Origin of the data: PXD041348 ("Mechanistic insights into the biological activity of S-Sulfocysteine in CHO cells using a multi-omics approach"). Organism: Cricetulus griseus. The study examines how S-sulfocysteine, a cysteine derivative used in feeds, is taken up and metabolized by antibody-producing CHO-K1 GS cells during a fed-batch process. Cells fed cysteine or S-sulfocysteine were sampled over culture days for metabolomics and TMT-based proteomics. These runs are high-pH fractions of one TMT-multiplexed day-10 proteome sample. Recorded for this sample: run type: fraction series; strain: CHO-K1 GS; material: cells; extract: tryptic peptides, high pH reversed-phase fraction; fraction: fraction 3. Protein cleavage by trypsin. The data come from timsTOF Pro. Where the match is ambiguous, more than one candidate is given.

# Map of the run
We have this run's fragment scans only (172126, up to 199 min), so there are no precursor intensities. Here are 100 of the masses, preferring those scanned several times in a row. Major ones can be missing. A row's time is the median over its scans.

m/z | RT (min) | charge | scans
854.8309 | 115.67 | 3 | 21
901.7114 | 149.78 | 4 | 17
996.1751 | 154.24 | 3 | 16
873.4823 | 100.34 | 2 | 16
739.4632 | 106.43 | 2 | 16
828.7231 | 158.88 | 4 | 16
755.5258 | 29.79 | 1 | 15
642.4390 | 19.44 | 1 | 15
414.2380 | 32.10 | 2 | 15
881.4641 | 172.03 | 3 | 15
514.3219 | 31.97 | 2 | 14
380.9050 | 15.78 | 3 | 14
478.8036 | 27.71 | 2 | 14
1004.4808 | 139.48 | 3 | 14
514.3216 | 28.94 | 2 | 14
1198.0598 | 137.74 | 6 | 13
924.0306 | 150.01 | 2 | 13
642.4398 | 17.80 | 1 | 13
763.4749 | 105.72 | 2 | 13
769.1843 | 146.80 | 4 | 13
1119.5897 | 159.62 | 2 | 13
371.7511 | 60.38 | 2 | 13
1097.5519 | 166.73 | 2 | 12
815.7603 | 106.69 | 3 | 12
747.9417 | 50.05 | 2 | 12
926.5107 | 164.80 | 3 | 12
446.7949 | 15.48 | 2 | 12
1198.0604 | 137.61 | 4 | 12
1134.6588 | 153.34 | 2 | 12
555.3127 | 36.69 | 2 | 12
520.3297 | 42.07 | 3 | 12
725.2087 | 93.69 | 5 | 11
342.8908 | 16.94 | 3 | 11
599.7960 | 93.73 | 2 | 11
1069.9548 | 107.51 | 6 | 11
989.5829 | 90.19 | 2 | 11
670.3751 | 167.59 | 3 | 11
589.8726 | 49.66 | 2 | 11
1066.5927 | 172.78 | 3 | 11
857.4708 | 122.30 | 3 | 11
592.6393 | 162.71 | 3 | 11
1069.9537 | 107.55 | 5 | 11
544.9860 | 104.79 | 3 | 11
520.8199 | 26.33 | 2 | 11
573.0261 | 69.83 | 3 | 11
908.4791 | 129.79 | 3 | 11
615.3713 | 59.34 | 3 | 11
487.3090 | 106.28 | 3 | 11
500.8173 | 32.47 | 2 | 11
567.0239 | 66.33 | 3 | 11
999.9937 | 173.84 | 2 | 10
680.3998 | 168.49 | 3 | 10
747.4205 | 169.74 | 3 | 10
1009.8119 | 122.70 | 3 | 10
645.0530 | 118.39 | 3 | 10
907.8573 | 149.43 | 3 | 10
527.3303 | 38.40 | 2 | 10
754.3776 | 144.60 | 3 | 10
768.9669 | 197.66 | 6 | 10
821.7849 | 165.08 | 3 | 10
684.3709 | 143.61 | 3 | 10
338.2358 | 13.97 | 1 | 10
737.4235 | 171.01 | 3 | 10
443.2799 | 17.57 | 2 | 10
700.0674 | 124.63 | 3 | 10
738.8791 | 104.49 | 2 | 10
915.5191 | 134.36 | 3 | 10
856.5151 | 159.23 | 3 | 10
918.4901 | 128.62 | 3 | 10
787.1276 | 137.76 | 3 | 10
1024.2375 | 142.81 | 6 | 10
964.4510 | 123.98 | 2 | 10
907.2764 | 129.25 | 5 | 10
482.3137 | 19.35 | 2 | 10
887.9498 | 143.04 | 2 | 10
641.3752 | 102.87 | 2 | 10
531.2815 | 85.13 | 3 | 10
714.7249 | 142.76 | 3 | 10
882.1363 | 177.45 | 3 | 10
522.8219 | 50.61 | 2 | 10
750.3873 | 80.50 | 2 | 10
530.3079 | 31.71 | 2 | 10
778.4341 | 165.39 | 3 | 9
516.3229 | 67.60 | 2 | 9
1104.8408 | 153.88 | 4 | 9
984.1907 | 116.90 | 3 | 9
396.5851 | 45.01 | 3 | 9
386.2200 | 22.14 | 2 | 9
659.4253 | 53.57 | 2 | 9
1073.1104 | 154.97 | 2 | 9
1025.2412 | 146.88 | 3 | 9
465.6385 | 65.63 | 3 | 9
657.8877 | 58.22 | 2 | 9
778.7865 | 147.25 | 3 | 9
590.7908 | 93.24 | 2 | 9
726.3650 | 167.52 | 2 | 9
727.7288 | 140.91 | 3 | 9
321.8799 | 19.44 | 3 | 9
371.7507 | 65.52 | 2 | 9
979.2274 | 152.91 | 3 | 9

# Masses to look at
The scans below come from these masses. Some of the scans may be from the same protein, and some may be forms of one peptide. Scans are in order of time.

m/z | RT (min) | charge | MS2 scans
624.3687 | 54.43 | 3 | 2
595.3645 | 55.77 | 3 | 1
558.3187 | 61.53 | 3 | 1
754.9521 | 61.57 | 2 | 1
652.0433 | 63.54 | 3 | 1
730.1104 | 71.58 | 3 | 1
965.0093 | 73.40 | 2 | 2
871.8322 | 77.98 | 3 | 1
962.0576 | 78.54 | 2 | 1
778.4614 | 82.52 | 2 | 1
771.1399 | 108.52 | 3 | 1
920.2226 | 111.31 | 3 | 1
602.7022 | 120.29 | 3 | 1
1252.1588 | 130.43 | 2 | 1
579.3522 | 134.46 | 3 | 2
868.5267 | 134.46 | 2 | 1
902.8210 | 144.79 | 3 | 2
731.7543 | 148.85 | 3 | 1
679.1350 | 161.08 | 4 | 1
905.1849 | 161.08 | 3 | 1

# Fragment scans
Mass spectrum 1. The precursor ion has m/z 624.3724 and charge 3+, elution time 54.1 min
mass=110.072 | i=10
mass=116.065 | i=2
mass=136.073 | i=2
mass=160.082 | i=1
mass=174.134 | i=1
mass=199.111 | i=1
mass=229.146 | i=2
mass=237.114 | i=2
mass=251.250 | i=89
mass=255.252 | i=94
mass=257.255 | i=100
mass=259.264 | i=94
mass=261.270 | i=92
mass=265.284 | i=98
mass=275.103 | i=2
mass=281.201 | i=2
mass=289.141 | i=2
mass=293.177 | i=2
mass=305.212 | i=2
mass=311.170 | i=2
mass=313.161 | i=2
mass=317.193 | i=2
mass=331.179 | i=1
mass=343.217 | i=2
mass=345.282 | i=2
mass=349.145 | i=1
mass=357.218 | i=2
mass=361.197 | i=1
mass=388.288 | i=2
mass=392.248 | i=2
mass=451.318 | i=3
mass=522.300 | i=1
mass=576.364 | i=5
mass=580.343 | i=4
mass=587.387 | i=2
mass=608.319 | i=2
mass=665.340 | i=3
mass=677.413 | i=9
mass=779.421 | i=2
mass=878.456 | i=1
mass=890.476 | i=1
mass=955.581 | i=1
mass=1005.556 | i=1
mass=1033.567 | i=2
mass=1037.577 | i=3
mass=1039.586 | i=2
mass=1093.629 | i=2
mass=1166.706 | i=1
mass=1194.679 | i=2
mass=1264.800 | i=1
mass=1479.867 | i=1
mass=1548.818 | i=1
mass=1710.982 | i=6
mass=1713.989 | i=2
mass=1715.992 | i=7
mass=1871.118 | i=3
Marked peaks:
- y1 +K(+304.21), 451.318
- y3 +PE, 677.413
- y8, 1479.867
- b1 +(+304.21)-S, 392.248
- b3 +SE, 608.319
- b4 +G, 665.340
- tag ion, 305.212
Candidate: (+304.21)-SSEGPK(+304.21)PEK(+304.21)
Conf.: 90%

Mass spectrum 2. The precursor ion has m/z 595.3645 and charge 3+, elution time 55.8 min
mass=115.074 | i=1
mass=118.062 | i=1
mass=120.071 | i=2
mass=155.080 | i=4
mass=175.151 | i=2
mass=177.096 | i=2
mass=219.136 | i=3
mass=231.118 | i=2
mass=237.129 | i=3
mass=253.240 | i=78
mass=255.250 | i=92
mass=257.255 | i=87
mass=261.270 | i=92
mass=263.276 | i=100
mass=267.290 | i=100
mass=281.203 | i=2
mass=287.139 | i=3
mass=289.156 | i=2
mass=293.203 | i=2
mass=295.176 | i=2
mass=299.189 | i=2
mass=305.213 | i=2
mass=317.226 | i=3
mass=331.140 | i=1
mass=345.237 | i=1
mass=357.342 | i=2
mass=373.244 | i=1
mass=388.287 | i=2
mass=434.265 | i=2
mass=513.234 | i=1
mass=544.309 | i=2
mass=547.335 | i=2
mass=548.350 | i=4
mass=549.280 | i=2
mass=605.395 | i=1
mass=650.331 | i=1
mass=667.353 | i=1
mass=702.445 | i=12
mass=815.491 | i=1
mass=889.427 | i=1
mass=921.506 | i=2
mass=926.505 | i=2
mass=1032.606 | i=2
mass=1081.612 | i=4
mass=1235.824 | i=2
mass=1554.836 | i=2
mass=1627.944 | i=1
Marked peaks:
- y3 +GPK(+304.21), 605.395
- y4 +P, 702.445
- b2 +(+304.21)-ED, 549.280
- b3 +T, 650.331
- tag ion, 305.213
Candidate: (+304.21)-EDTK(+304.21)PGPK(+304.21)
Conf.: 90%

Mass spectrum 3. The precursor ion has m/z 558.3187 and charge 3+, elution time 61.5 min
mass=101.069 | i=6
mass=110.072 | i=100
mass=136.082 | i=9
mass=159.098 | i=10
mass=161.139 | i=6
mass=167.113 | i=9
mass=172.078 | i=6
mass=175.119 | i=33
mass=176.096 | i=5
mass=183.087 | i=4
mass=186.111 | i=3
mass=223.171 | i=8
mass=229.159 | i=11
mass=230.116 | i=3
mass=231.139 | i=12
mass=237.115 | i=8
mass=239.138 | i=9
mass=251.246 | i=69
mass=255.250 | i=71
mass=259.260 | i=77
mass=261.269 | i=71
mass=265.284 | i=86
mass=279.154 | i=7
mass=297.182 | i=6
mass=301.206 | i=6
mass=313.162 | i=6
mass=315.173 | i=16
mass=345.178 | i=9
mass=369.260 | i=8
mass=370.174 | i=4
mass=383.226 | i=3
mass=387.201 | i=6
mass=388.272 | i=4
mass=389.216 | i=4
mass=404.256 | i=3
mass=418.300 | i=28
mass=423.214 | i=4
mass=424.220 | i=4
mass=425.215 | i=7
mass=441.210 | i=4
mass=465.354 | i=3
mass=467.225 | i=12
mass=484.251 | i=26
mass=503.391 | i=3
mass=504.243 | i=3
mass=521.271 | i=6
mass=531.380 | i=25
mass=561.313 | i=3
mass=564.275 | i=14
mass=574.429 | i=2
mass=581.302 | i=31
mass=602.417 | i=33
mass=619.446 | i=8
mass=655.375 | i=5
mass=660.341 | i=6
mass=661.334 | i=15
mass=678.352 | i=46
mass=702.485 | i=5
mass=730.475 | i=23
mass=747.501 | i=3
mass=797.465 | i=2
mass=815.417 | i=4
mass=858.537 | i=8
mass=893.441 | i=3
Marked peaks:
- y1 +R, 175.119
- y3 +PD, 387.201
- y4 +P, 484.251
- y5 +P, 581.302
- y6 +P, 678.352
- y7 +H, 815.417
- b1 +(+304.21)-L, 418.300
- b2 +L, 531.380
- b3 +A, 602.417
- b4 +Q, 730.475
- b5 +Q, 858.537
- y3-NH3, 370.174
- y4-NH3, 467.225
- y5-NH3, 564.275
- y6-H2O, 660.341
- y6-NH3, 661.334
- a2, 503.391
- a3, 574.429
- a4, 702.485
- internal PPPP, 389.216
- internal PPPPD, 504.243
- imm H, 110.072
Candidate: (+304.21)-LLAQQHPPPPDR
Conf.: 99%

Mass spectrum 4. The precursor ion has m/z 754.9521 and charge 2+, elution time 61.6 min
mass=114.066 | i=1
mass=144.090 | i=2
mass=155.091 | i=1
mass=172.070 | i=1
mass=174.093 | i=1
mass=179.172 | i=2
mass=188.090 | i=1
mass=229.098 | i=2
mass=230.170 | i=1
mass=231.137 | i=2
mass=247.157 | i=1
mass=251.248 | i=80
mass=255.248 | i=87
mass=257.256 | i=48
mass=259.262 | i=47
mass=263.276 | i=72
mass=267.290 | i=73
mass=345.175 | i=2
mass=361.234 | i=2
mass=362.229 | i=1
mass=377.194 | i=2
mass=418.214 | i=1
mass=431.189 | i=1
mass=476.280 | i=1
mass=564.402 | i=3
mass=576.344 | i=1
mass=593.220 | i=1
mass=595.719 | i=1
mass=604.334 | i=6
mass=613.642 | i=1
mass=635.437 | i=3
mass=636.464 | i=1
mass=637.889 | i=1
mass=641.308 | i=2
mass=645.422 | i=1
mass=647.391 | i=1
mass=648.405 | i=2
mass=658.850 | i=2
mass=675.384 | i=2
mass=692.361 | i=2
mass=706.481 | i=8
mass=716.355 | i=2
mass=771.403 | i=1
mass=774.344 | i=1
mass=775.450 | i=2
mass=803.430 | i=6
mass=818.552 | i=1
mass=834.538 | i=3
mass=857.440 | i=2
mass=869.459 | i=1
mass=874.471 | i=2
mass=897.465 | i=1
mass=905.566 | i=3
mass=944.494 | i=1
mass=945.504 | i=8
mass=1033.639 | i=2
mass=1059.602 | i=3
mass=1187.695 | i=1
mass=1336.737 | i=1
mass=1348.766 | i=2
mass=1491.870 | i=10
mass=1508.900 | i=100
Marked peaks:
- y2 +LK(+304.21), 564.402
- y3 +A, 635.437
- y4 +A, 706.481
- y5 +Q, 834.538
- y6 +A, 905.566
- y7 +Q, 1033.639
- b1 +(+304.21)-G, 362.229
- b2 +N, 476.280
- b3 +Q, 604.334
- b4 +A, 675.384
- b5 +Q, 803.430
- b6 +A, 874.471
- b7 +A, 945.504
- b6-NH3, 857.440
- a3, 576.344
- p, 1508.900
Candidate: (+304.21)-GNQAQAALK(+304.21)
Conf.: 90%

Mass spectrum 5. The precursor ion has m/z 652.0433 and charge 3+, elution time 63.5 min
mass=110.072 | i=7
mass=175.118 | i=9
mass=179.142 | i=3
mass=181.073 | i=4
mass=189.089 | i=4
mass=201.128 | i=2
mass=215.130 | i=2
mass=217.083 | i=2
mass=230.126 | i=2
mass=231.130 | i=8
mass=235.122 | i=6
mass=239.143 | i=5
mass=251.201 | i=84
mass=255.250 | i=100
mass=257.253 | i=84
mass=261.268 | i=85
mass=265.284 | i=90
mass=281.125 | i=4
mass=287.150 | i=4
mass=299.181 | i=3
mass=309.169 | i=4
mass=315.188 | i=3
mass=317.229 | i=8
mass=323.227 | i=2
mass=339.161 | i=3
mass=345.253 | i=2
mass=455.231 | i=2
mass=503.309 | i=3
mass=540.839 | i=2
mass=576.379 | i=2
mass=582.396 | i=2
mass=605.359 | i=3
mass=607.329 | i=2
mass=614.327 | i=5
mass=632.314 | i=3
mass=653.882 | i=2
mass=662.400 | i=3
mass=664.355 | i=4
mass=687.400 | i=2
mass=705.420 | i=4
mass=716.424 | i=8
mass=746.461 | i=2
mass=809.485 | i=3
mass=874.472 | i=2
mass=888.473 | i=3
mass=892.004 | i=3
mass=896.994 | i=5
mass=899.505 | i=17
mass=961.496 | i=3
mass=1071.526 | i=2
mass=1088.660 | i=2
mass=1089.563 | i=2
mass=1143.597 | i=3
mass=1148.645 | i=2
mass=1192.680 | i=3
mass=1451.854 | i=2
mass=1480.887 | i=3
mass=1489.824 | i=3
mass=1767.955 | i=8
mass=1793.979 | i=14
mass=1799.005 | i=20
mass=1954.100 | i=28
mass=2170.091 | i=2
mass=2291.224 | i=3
Marked peaks:
- y1 +R, 175.118
- y8, 874.472
- y9 +S, 961.496
- y10 +Q, 1089.563
- b4^2+, 540.839
- b5^2+ +E, 605.359
- b7^2+ +IS, 705.420
- b8 +A, 1480.887
- y6-H2O, 614.327
- y10-H2O, 1071.526
- b5-NH3, 1192.680
Candidate: (+304.21)-K(+304.21)QQSEISAAVER
Conf.: 90%

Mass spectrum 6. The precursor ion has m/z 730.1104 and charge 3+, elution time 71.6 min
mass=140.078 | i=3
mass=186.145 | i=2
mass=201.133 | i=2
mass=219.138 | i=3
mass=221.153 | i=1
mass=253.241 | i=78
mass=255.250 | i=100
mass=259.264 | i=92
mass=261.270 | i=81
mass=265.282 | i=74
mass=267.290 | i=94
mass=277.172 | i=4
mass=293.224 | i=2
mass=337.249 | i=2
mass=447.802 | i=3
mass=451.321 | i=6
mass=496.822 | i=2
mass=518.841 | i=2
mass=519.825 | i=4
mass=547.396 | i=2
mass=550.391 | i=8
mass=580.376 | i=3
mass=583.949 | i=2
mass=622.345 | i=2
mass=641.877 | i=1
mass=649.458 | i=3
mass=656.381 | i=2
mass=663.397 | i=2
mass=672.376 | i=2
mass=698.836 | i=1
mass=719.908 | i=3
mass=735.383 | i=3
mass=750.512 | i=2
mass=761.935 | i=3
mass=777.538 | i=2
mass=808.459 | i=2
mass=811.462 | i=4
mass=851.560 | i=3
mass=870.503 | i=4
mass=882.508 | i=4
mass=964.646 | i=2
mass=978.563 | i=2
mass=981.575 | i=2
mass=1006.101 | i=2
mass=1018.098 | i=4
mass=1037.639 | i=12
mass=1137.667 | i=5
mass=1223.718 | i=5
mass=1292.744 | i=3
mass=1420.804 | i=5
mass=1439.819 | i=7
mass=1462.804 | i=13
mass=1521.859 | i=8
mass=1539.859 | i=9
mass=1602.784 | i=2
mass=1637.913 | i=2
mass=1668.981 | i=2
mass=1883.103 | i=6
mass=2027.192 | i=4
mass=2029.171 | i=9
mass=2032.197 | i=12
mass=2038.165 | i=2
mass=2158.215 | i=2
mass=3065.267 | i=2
Marked peaks:
- y1 +K(+304.21), 451.321
- y2 +V, 550.391
- y3 +V, 649.458
- y4 +T, 750.512
- b2 +(+304.21)-K(+304.21)N, 851.560
- b4 +AD, 1037.639
- b6 +VS, 1223.718
- b8^2+ +SQ, 719.908
- b9 +T, 1539.859
- b7-H2O, 1292.744
- b8-H2O, 1420.804
- b9-H2O, 1521.859
- b9-NH3^2+, 761.935
- b10-NH3^2+, 811.462
Candidate: (+304.21)-K(+304.21)NADVSSQTVVK(+304.21)
Conf.: 90%

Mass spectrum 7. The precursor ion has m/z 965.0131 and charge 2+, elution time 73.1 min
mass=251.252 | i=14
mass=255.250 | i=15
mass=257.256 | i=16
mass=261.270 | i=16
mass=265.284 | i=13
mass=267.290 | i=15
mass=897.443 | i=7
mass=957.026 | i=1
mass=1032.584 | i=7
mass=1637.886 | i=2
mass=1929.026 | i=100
Marked peaks:
- y6, 1032.584
- b6, 897.443
- p, 1929.026
Candidate: (+304.21)-STTTSDPPNIC(+57.02)K(+304.21)
Conf.: 60%

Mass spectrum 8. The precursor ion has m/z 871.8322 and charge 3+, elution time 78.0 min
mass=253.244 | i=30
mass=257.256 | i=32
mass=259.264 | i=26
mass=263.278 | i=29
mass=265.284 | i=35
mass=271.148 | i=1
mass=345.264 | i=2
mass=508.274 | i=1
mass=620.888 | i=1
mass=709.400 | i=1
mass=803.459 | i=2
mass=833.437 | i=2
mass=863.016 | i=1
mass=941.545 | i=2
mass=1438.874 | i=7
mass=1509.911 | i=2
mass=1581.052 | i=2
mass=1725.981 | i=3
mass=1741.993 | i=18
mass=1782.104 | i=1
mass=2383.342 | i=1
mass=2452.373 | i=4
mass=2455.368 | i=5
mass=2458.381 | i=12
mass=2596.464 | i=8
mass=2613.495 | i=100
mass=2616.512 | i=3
Marked peaks:
- y3 +EEK(+304.21), 709.400
- y5^2+ +VK(+304.21), 620.888
- y7 +PT, 1438.874
- y8 +A, 1509.911
- b5, 833.437
- p, 2613.495
Candidate: (+304.21)-TGNQQSIAAPTVK(+304.21)EEK(+304.21)
Conf.: 90%

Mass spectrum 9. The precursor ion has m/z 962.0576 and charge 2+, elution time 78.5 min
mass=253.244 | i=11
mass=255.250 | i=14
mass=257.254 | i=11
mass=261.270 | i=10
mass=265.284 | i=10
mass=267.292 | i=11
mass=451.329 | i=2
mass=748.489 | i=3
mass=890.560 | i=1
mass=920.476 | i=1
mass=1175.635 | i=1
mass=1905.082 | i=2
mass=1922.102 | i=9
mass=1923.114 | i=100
Marked peaks:
- y4, 748.489
- y6 +AA, 890.560
- b6, 920.476
- b9 +IAA, 1175.635
- p, 1923.114
Candidate: (+304.21)-TGNQQSIAAPTVK(+304.21)
Conf.: 90%

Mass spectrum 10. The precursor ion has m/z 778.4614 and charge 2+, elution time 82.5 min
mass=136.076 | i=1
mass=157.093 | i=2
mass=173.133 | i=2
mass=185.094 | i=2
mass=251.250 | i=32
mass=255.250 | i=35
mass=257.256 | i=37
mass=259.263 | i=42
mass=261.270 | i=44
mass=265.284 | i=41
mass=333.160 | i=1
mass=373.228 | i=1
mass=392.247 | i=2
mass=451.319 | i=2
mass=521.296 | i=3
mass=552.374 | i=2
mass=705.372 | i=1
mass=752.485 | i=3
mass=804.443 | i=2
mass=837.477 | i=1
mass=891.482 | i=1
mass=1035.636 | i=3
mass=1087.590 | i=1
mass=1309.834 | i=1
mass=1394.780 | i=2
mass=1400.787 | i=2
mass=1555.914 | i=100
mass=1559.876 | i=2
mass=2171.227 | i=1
Marked peaks:
- y1 +K(+304.21), 451.319
- y2 +T, 552.374
- y4 +SI, 752.485
- y7 +PSV, 1035.636
- b1 +(+304.21)-S, 392.247
- b2 +E, 521.296
- b4 +PS, 705.372
- b5 +V, 804.443
- b6 +S, 891.482
- b8-H2O, 1087.590
- p, 1555.914
Candidate: (+304.21)-SEPSVSITK(+304.21)
Conf.: 90%

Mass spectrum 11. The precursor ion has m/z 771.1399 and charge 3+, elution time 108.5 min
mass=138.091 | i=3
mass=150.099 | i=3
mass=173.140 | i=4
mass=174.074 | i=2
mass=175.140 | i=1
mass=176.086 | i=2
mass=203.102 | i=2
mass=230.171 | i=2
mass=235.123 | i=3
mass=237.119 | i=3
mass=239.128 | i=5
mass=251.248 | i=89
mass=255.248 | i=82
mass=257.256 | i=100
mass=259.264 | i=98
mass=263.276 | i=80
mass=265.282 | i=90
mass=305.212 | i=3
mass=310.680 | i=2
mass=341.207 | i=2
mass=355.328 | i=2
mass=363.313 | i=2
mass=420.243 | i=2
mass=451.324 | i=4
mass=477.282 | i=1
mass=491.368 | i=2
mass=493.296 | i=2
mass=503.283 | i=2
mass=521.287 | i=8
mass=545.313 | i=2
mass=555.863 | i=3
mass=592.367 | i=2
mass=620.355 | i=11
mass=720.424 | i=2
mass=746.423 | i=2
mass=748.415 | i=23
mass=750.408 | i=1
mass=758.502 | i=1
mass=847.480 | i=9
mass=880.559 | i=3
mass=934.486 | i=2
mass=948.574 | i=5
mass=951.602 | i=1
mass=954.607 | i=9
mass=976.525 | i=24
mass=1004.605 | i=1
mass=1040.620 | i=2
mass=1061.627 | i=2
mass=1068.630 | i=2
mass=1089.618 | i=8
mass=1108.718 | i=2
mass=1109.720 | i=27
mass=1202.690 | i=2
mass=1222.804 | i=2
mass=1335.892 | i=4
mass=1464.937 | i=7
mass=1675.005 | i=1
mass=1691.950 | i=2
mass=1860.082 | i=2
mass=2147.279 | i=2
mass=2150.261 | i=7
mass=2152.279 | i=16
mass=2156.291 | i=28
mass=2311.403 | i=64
Marked peaks:
- y1 +K(+304.21), 451.324
- y4 +PEK(+304.21), 1109.720
- y5 +I, 1222.804
- y6 +L, 1335.892
- y7 +E, 1464.937
- b1 +(+304.21)-D, 420.243
- b2 +T, 521.287
- b3 +V, 620.355
- b4 +Q, 748.415
- b5 +V, 847.480
- b6 +E, 976.525
- b7 +L, 1089.618
- b8 +I, 1202.690
- y9-NH3, 1675.005
- b2-H2O, 503.283
- a2, 493.296
- a3, 592.367
- a4, 720.424
- p, 2311.403
Candidate: (+304.21)-DTVQVELIPEK(+304.21)K(+304.21)
Conf.: 99%

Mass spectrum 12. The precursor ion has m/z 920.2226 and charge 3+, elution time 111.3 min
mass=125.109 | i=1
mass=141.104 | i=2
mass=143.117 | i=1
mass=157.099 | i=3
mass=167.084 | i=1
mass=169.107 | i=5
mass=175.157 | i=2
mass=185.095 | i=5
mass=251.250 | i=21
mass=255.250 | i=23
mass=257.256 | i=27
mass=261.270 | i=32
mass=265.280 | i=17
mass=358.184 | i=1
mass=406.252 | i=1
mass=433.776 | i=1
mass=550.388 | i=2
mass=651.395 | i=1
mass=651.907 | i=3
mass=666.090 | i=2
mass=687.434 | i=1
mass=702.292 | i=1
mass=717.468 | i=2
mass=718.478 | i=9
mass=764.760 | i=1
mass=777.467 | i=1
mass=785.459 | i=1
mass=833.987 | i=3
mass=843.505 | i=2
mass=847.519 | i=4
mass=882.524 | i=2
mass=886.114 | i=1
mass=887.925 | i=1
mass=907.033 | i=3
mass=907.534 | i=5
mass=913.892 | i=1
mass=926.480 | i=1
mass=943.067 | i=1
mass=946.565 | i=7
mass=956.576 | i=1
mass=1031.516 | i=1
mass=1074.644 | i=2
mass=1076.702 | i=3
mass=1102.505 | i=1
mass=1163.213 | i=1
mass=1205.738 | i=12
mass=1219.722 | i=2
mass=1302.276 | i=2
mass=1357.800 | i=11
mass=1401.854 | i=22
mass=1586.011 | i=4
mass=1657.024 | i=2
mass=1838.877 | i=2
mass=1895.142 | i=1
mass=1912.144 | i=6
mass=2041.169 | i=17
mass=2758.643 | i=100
Marked peaks:
- y2 +VK(+304.21), 550.388
- y4 +PA, 718.478
- y5 +E, 847.519
- y7 +QV, 1074.644
- y10 +PSV, 1357.800
- y12^2+ +PV, 777.467
- y16^2+, 1163.213
- b2^2+ +(+304.21)-EK(+304.21), 433.776
- b4 +PL, 1076.702
- b5 +E, 1205.738
- b6^2+ +P, 651.907
- b7 +V, 1401.854
- b11^2+, 907.033
- b12 +V, 1912.144
- b12^2+, 956.576
- b13 +E, 2041.169
- b12-NH3, 1895.142
- p, 2758.643
- b11^2+ 13C, 907.534
Candidate: (+304.21)-EK(+304.21)PLEPVPSVQVEPAVK(+304.21)
Conf.: 99%

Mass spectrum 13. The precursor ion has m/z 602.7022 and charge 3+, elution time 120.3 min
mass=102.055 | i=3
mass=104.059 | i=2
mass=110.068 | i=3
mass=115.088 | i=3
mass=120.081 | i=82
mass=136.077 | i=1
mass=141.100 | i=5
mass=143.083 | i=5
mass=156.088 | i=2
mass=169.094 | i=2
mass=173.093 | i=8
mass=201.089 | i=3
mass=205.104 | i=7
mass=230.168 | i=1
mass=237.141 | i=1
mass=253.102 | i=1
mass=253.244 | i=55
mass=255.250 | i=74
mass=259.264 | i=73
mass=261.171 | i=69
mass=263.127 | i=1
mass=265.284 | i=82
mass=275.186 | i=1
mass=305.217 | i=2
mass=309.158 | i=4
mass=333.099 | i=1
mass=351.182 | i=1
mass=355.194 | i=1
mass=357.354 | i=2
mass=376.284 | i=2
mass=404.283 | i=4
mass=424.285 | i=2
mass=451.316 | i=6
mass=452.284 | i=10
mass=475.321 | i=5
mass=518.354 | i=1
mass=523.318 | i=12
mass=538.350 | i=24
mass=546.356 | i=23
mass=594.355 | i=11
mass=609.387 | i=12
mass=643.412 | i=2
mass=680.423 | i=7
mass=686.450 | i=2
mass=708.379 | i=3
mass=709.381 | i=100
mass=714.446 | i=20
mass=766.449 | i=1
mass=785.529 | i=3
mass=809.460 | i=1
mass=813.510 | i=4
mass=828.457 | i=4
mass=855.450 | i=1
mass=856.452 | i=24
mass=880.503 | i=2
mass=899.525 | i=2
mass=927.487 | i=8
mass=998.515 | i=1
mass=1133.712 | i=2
Marked peaks:
- y1 +K(+304.21), 451.316
- y2 +S, 538.350
- y4 +DI, 766.449
- y5 +N, 880.503
- b1 +(+304.21)-V, 404.283
- b2 +A, 475.321
- b3 +A, 546.356
- b4 +P, 643.412
- b5 +A, 714.446
- b6 +V, 813.510
- y2-NH3^2+, 261.171
- a1, 376.284
- a3, 518.354
- a5, 686.450
Candidate: (+304.21)-VAAPAVLNDISK(+304.21)
Conf.: 99%
Probable co-eluting peptide: (+304.21)-FAADFAAEAASK(+304.21) (3+, m/z 603.00): b2 523.318, b3 594.355, y3 609.387, y4 680.423, b4 709.381, b5 856.452, b6 927.487

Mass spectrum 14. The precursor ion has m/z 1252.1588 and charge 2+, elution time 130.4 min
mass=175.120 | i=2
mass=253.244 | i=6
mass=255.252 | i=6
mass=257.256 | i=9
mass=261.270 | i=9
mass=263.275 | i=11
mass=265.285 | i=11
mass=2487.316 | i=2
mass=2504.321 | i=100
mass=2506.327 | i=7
Marked peaks: none
Candidate: unknown

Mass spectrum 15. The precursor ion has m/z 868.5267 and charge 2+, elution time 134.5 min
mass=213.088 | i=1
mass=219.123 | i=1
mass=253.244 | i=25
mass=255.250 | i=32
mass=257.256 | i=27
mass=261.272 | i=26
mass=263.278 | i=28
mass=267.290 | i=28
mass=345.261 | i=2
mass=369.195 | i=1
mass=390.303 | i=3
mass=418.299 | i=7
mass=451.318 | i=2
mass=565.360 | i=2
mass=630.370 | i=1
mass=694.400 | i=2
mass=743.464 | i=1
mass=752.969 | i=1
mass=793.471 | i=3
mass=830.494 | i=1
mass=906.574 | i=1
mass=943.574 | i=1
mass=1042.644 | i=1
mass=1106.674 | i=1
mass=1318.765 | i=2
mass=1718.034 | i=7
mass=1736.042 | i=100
Marked peaks:
- y1 +K(+304.21), 451.318
- y2 +N, 565.360
- y3 +E, 694.400
- y4 +V, 793.471
- y7 +LSL, 1106.674
- y9 +PD, 1318.765
- b1 +(+304.21)-L, 418.299
- b3 +PD, 630.370
- b4 +L, 743.464
- b5 +S, 830.494
- b6 +L, 943.574
- b7 +V, 1042.644
- a1, 390.303
- p, 1736.042
Candidate: (+304.21)-LPDLSLVENK(+304.21)
Conf.: 90%

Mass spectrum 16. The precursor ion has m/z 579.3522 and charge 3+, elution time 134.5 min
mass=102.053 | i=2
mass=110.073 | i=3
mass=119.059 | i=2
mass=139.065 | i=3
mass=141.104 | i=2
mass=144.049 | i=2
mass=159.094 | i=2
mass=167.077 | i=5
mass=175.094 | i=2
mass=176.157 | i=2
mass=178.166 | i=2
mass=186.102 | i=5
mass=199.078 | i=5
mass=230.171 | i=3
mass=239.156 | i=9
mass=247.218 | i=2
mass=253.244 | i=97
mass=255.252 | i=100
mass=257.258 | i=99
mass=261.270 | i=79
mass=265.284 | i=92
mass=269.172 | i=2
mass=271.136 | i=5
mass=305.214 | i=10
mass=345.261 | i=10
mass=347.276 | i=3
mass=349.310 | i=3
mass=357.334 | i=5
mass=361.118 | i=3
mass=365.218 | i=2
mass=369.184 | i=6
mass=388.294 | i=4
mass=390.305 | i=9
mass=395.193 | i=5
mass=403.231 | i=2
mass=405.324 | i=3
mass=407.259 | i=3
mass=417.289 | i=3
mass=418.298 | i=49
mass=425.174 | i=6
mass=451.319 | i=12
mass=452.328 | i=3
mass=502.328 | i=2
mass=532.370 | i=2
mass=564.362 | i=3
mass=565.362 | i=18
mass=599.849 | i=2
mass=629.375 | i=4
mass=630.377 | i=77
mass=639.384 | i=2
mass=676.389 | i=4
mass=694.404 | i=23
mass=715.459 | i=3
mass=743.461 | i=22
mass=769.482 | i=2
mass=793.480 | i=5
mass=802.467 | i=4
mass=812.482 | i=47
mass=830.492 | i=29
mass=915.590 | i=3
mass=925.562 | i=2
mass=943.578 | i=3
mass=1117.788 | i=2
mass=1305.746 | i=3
Same neutral mass as scan 15, at another charge and at about the same time. Shared peaks include scan 15's b3, b4, b5, b6, y1, y2, y3 and y4.
Marked peaks:
- y1 +K(+304.21), 451.319
- y2 +N, 565.362
- y3 +E, 694.404
- y4 +V, 793.480
- b1 +(+304.21)-L, 418.298
- b3 +PD, 630.377
- b4 +L, 743.461
- b5 +S, 830.492
- b6 +L, 943.578
- y3-H2O, 676.389
- b5-H2O, 812.482
- b6-H2O, 925.562
- a1, 390.305
- tag ion, 305.214
Candidate: (+304.21)-LPDLSLVENK(+304.21)
Conf.: 99%

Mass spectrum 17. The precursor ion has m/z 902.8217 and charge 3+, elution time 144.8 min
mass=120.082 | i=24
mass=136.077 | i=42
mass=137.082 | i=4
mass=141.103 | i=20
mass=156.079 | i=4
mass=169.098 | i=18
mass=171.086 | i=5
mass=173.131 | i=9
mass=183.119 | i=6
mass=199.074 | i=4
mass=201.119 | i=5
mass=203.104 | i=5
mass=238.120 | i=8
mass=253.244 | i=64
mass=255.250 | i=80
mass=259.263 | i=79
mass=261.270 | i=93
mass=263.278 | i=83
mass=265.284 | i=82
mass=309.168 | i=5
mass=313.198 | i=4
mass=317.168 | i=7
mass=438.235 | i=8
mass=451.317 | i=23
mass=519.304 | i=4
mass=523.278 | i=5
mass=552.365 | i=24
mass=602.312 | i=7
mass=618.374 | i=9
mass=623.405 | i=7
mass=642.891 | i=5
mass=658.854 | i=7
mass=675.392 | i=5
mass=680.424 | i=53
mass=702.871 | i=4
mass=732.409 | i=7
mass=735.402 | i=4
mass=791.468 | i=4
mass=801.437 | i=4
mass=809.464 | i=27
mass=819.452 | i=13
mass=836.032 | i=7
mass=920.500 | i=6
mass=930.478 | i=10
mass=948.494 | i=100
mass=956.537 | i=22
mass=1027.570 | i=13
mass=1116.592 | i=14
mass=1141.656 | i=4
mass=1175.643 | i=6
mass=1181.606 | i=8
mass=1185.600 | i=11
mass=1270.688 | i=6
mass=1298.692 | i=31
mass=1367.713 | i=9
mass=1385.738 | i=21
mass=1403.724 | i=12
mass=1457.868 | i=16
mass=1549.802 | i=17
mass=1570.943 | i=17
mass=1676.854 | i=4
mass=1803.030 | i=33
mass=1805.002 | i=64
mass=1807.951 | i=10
Marked peaks:
- y1 +K(+304.21), 451.317
- y2 +T, 552.365
- y3 +A, 623.405
- y4 +G, 680.424
- y5 +E, 809.464
- y6 +F, 956.537
- y7 +A, 1027.570
- b2 +(+304.21)-VD, 519.304
- b3 +V, 618.374
- b4 +G, 675.392
- b5 +G, 732.409
- b6 +S, 819.452
- b7 +E, 948.494
- b9 +PA, 1116.592
- b12 +SLS, 1403.724
- y5-H2O, 791.468
- b6-H2O, 801.437
- b7-H2O, 930.478
- b10-H2O, 1185.600
- b11-H2O, 1298.692
- b12-H2O, 1385.738
- a7, 920.500
- imm F, 120.082
- imm Y, 136.077
- imm Y 13C, 137.082
Candidate: (+304.21)-VDVGGSEPASLSYLAFEGATK(+304.21)
Conf.: 99%

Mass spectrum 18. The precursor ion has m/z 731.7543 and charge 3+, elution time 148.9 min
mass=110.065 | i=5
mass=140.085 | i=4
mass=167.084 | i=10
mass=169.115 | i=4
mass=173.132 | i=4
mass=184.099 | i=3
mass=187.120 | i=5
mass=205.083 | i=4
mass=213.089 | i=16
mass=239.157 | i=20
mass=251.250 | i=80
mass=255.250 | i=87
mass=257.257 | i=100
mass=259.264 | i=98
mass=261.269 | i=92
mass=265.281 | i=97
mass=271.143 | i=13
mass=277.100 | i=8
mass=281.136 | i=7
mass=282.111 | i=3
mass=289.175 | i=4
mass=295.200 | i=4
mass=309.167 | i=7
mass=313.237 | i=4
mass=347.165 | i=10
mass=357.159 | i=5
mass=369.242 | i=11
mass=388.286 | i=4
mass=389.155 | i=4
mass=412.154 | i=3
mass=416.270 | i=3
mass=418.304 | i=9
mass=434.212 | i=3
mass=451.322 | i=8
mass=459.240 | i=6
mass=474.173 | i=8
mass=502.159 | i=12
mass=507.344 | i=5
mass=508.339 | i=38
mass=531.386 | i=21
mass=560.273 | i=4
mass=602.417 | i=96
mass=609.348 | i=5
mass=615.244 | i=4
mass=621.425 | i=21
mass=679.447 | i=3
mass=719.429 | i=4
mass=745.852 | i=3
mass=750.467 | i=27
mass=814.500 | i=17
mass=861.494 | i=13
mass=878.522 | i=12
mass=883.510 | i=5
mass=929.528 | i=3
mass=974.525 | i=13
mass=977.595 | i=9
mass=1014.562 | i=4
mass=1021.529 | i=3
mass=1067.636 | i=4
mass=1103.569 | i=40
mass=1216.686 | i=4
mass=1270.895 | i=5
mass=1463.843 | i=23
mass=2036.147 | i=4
Marked peaks:
- y1 +K(+304.21), 451.322
- y2 +G, 508.339
- y3 +L, 621.425
- y4 +E, 750.467
- y5 +Q, 878.522
- y6 +V, 977.595
- b1 +(+304.21)-L, 418.304
- b2 +L, 531.386
- b3 +A, 602.417
- b5 +PD, 814.500
- b6 +C(+57.02), 974.525
- b7 +E, 1103.569
- y5-NH3, 861.494
- internal PDC(+57.02)E, 502.159
- internal PDC(+57.02)EI, 615.244
Candidate: (+304.21)-LLAPDC(+57.02)EIVQELGK(+304.21)
Conf.: 99%

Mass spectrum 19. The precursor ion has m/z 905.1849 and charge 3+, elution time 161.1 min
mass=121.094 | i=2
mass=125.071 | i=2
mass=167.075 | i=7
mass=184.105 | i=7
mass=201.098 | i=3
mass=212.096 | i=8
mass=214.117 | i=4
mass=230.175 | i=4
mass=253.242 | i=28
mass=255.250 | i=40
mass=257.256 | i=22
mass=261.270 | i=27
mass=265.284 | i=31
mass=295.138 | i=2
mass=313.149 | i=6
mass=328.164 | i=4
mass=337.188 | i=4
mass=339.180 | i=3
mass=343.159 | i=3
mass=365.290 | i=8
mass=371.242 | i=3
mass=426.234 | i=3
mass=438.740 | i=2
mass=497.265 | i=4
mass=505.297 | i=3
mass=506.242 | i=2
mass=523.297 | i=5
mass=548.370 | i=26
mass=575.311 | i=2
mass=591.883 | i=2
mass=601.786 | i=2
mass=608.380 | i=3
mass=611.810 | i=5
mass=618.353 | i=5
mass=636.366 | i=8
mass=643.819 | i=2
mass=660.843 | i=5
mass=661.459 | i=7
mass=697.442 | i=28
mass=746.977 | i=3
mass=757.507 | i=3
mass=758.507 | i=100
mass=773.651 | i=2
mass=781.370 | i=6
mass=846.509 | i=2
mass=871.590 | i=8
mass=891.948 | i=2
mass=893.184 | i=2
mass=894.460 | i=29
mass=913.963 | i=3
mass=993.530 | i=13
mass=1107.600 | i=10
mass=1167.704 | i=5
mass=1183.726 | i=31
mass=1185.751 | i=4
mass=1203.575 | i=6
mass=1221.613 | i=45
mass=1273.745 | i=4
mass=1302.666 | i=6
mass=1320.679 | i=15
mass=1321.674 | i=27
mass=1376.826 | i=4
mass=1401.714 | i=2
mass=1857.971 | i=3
Marked peaks:
- y2 +PK(+304.21), 548.370
- y3 +L, 661.459
- y4 +P, 758.507
- y5 +L, 871.590
- y8 +PNT, 1183.726
- y10^2+ +PL, 697.442
- y11^2+ +V, 746.977
- b4, 781.370
- b5 +L, 894.460
- b6 +V, 993.530
- b8 +NN, 1221.613
- b9 +V, 1320.679
- y4-NH3^2+, 371.242
- y10-NH3, 1376.826
- b9-H2O, 1302.666
- internal VN, 214.117
- internal PNT-H2O, 295.138
- internal PNT, 313.149
- internal VNN, 328.164
- internal LPNT, 426.234
Candidate: (+304.21)-MEDTLVNNVPLPNTLPLPK(+304.21)
Conf.: 99%

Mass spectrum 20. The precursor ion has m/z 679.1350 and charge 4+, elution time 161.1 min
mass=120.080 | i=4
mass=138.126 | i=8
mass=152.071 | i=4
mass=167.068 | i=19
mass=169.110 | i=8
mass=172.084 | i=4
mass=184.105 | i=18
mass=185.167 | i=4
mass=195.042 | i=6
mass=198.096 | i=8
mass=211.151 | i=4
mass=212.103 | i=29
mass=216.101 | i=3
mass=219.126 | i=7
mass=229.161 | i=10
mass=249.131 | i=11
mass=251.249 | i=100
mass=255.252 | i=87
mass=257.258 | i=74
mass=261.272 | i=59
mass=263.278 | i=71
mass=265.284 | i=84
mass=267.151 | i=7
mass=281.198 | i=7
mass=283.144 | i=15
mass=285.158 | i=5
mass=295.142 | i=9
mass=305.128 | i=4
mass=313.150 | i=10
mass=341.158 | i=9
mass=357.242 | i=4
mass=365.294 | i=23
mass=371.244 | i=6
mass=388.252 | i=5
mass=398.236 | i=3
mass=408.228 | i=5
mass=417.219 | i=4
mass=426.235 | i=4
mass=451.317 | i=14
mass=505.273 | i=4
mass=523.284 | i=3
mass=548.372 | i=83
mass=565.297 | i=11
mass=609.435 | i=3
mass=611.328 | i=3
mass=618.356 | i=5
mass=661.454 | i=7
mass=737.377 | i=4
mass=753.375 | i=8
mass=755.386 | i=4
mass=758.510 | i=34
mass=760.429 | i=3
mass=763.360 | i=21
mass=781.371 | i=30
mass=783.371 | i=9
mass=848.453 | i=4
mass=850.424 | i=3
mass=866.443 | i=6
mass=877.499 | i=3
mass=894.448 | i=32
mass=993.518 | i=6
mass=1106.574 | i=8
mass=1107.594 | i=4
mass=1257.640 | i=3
Same neutral mass as scan 19, in a different charge state and at about the same time. Shared peaks include scan 19's b4, b5, b6, y2, y3 and y4.
Marked peaks:
- y1 +K(+304.21), 451.317
- y2 +P, 548.372
- y3 +L, 661.454
- y4 +P, 758.510
- b2 +(+304.21)-ME, 565.297
- b4 +DT, 781.371
- b5 +L, 894.448
- b6 +V, 993.518
- y4-NH3^2+, 371.244
- b4-H2O, 763.360
- a4, 753.375
- internal PNT-H2O, 295.142
- internal PNT, 313.150
- internal LPNT, 426.235
- internal PLPNT, 523.284
Candidate: (+304.21)-MEDTLVNNVPLPNTLPLPK(+304.21)
Conf.: 90%

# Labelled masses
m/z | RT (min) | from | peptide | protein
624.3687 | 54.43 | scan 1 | (+304.21)-SSEGPK(+304.21)PEK(+304.21) | Prrc2c
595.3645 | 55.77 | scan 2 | (+304.21)-EDTK(+304.21)PGPK(+304.21) | Prrc2c
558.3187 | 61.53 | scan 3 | (+304.21)-LLAQQHPPPPDR | Prrc2c
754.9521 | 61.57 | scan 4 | (+304.21)-GNQAQAALK(+304.21) | Prrc2c
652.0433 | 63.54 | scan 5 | (+304.21)-K(+304.21)QQSEISAAVER | Prrc2c
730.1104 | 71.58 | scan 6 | (+304.21)-K(+304.21)NADVSSQTVVK(+304.21) | Prrc2c
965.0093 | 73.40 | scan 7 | (+304.21)-STTTSDPPNIC(+57.02)K(+304.21) (uncertain) | Prrc2c, if the peptide is right
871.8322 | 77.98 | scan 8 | (+304.21)-TGNQQSIAAPTVK(+304.21)EEK(+304.21) | Prrc2c
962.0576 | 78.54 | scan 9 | (+304.21)-TGNQQSIAAPTVK(+304.21) | Prrc2c
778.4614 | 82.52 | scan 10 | (+304.21)-SEPSVSITK(+304.21) | Prrc2c
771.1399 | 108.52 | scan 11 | (+304.21)-DTVQVELIPEK(+304.21)K(+304.21) | Snx8
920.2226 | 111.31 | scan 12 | (+304.21)-EK(+304.21)PLEPVPSVQVEPAVK(+304.21) | Prrc2c
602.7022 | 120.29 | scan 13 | (+304.21)-VAAPAVLNDISK(+304.21) | Prrc2c
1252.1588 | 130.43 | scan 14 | unlabelled | -
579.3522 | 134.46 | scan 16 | (+304.21)-LPDLSLVENK(+304.21) | Prrc2c
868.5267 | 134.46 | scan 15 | (+304.21)-LPDLSLVENK(+304.21) | Prrc2c
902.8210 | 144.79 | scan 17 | (+304.21)-VDVGGSEPASLSYLAFEGATK(+304.21) | Exosc3
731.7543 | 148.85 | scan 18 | (+304.21)-LLAPDC(+57.02)EIVQELGK(+304.21) | Exosc3
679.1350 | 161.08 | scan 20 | (+304.21)-MEDTLVNNVPLPNTLPLPK(+304.21) | Prrc2c
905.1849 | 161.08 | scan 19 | (+304.21)-MEDTLVNNVPLPNTLPLPK(+304.21) | Prrc2c

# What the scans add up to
- Scans 1, 2, 3, 4, 5, 6, 8, 9, 10, 12, 13, 15, 16, 19 and 20: 13 peptides of Protein PRRC2C isoform X2 (Prrc2c, A0A9J7JSD1). These scans cover residues 413-424, 451-462, 927-935, 962-970, 1088-1120, 1497-1508, 1613-1620, 1966-1977, 2071-2080, 2178-2196 and 2771-2779 of its 2870 residues. Scan 7 may belong here too.
- Scans 17 and 18: 2 peptides of Exosome complex component RRP40 (Exosc3, A0A3L7I3A1). These scans cover residues 139-159 and 218-231 of its 283 residues.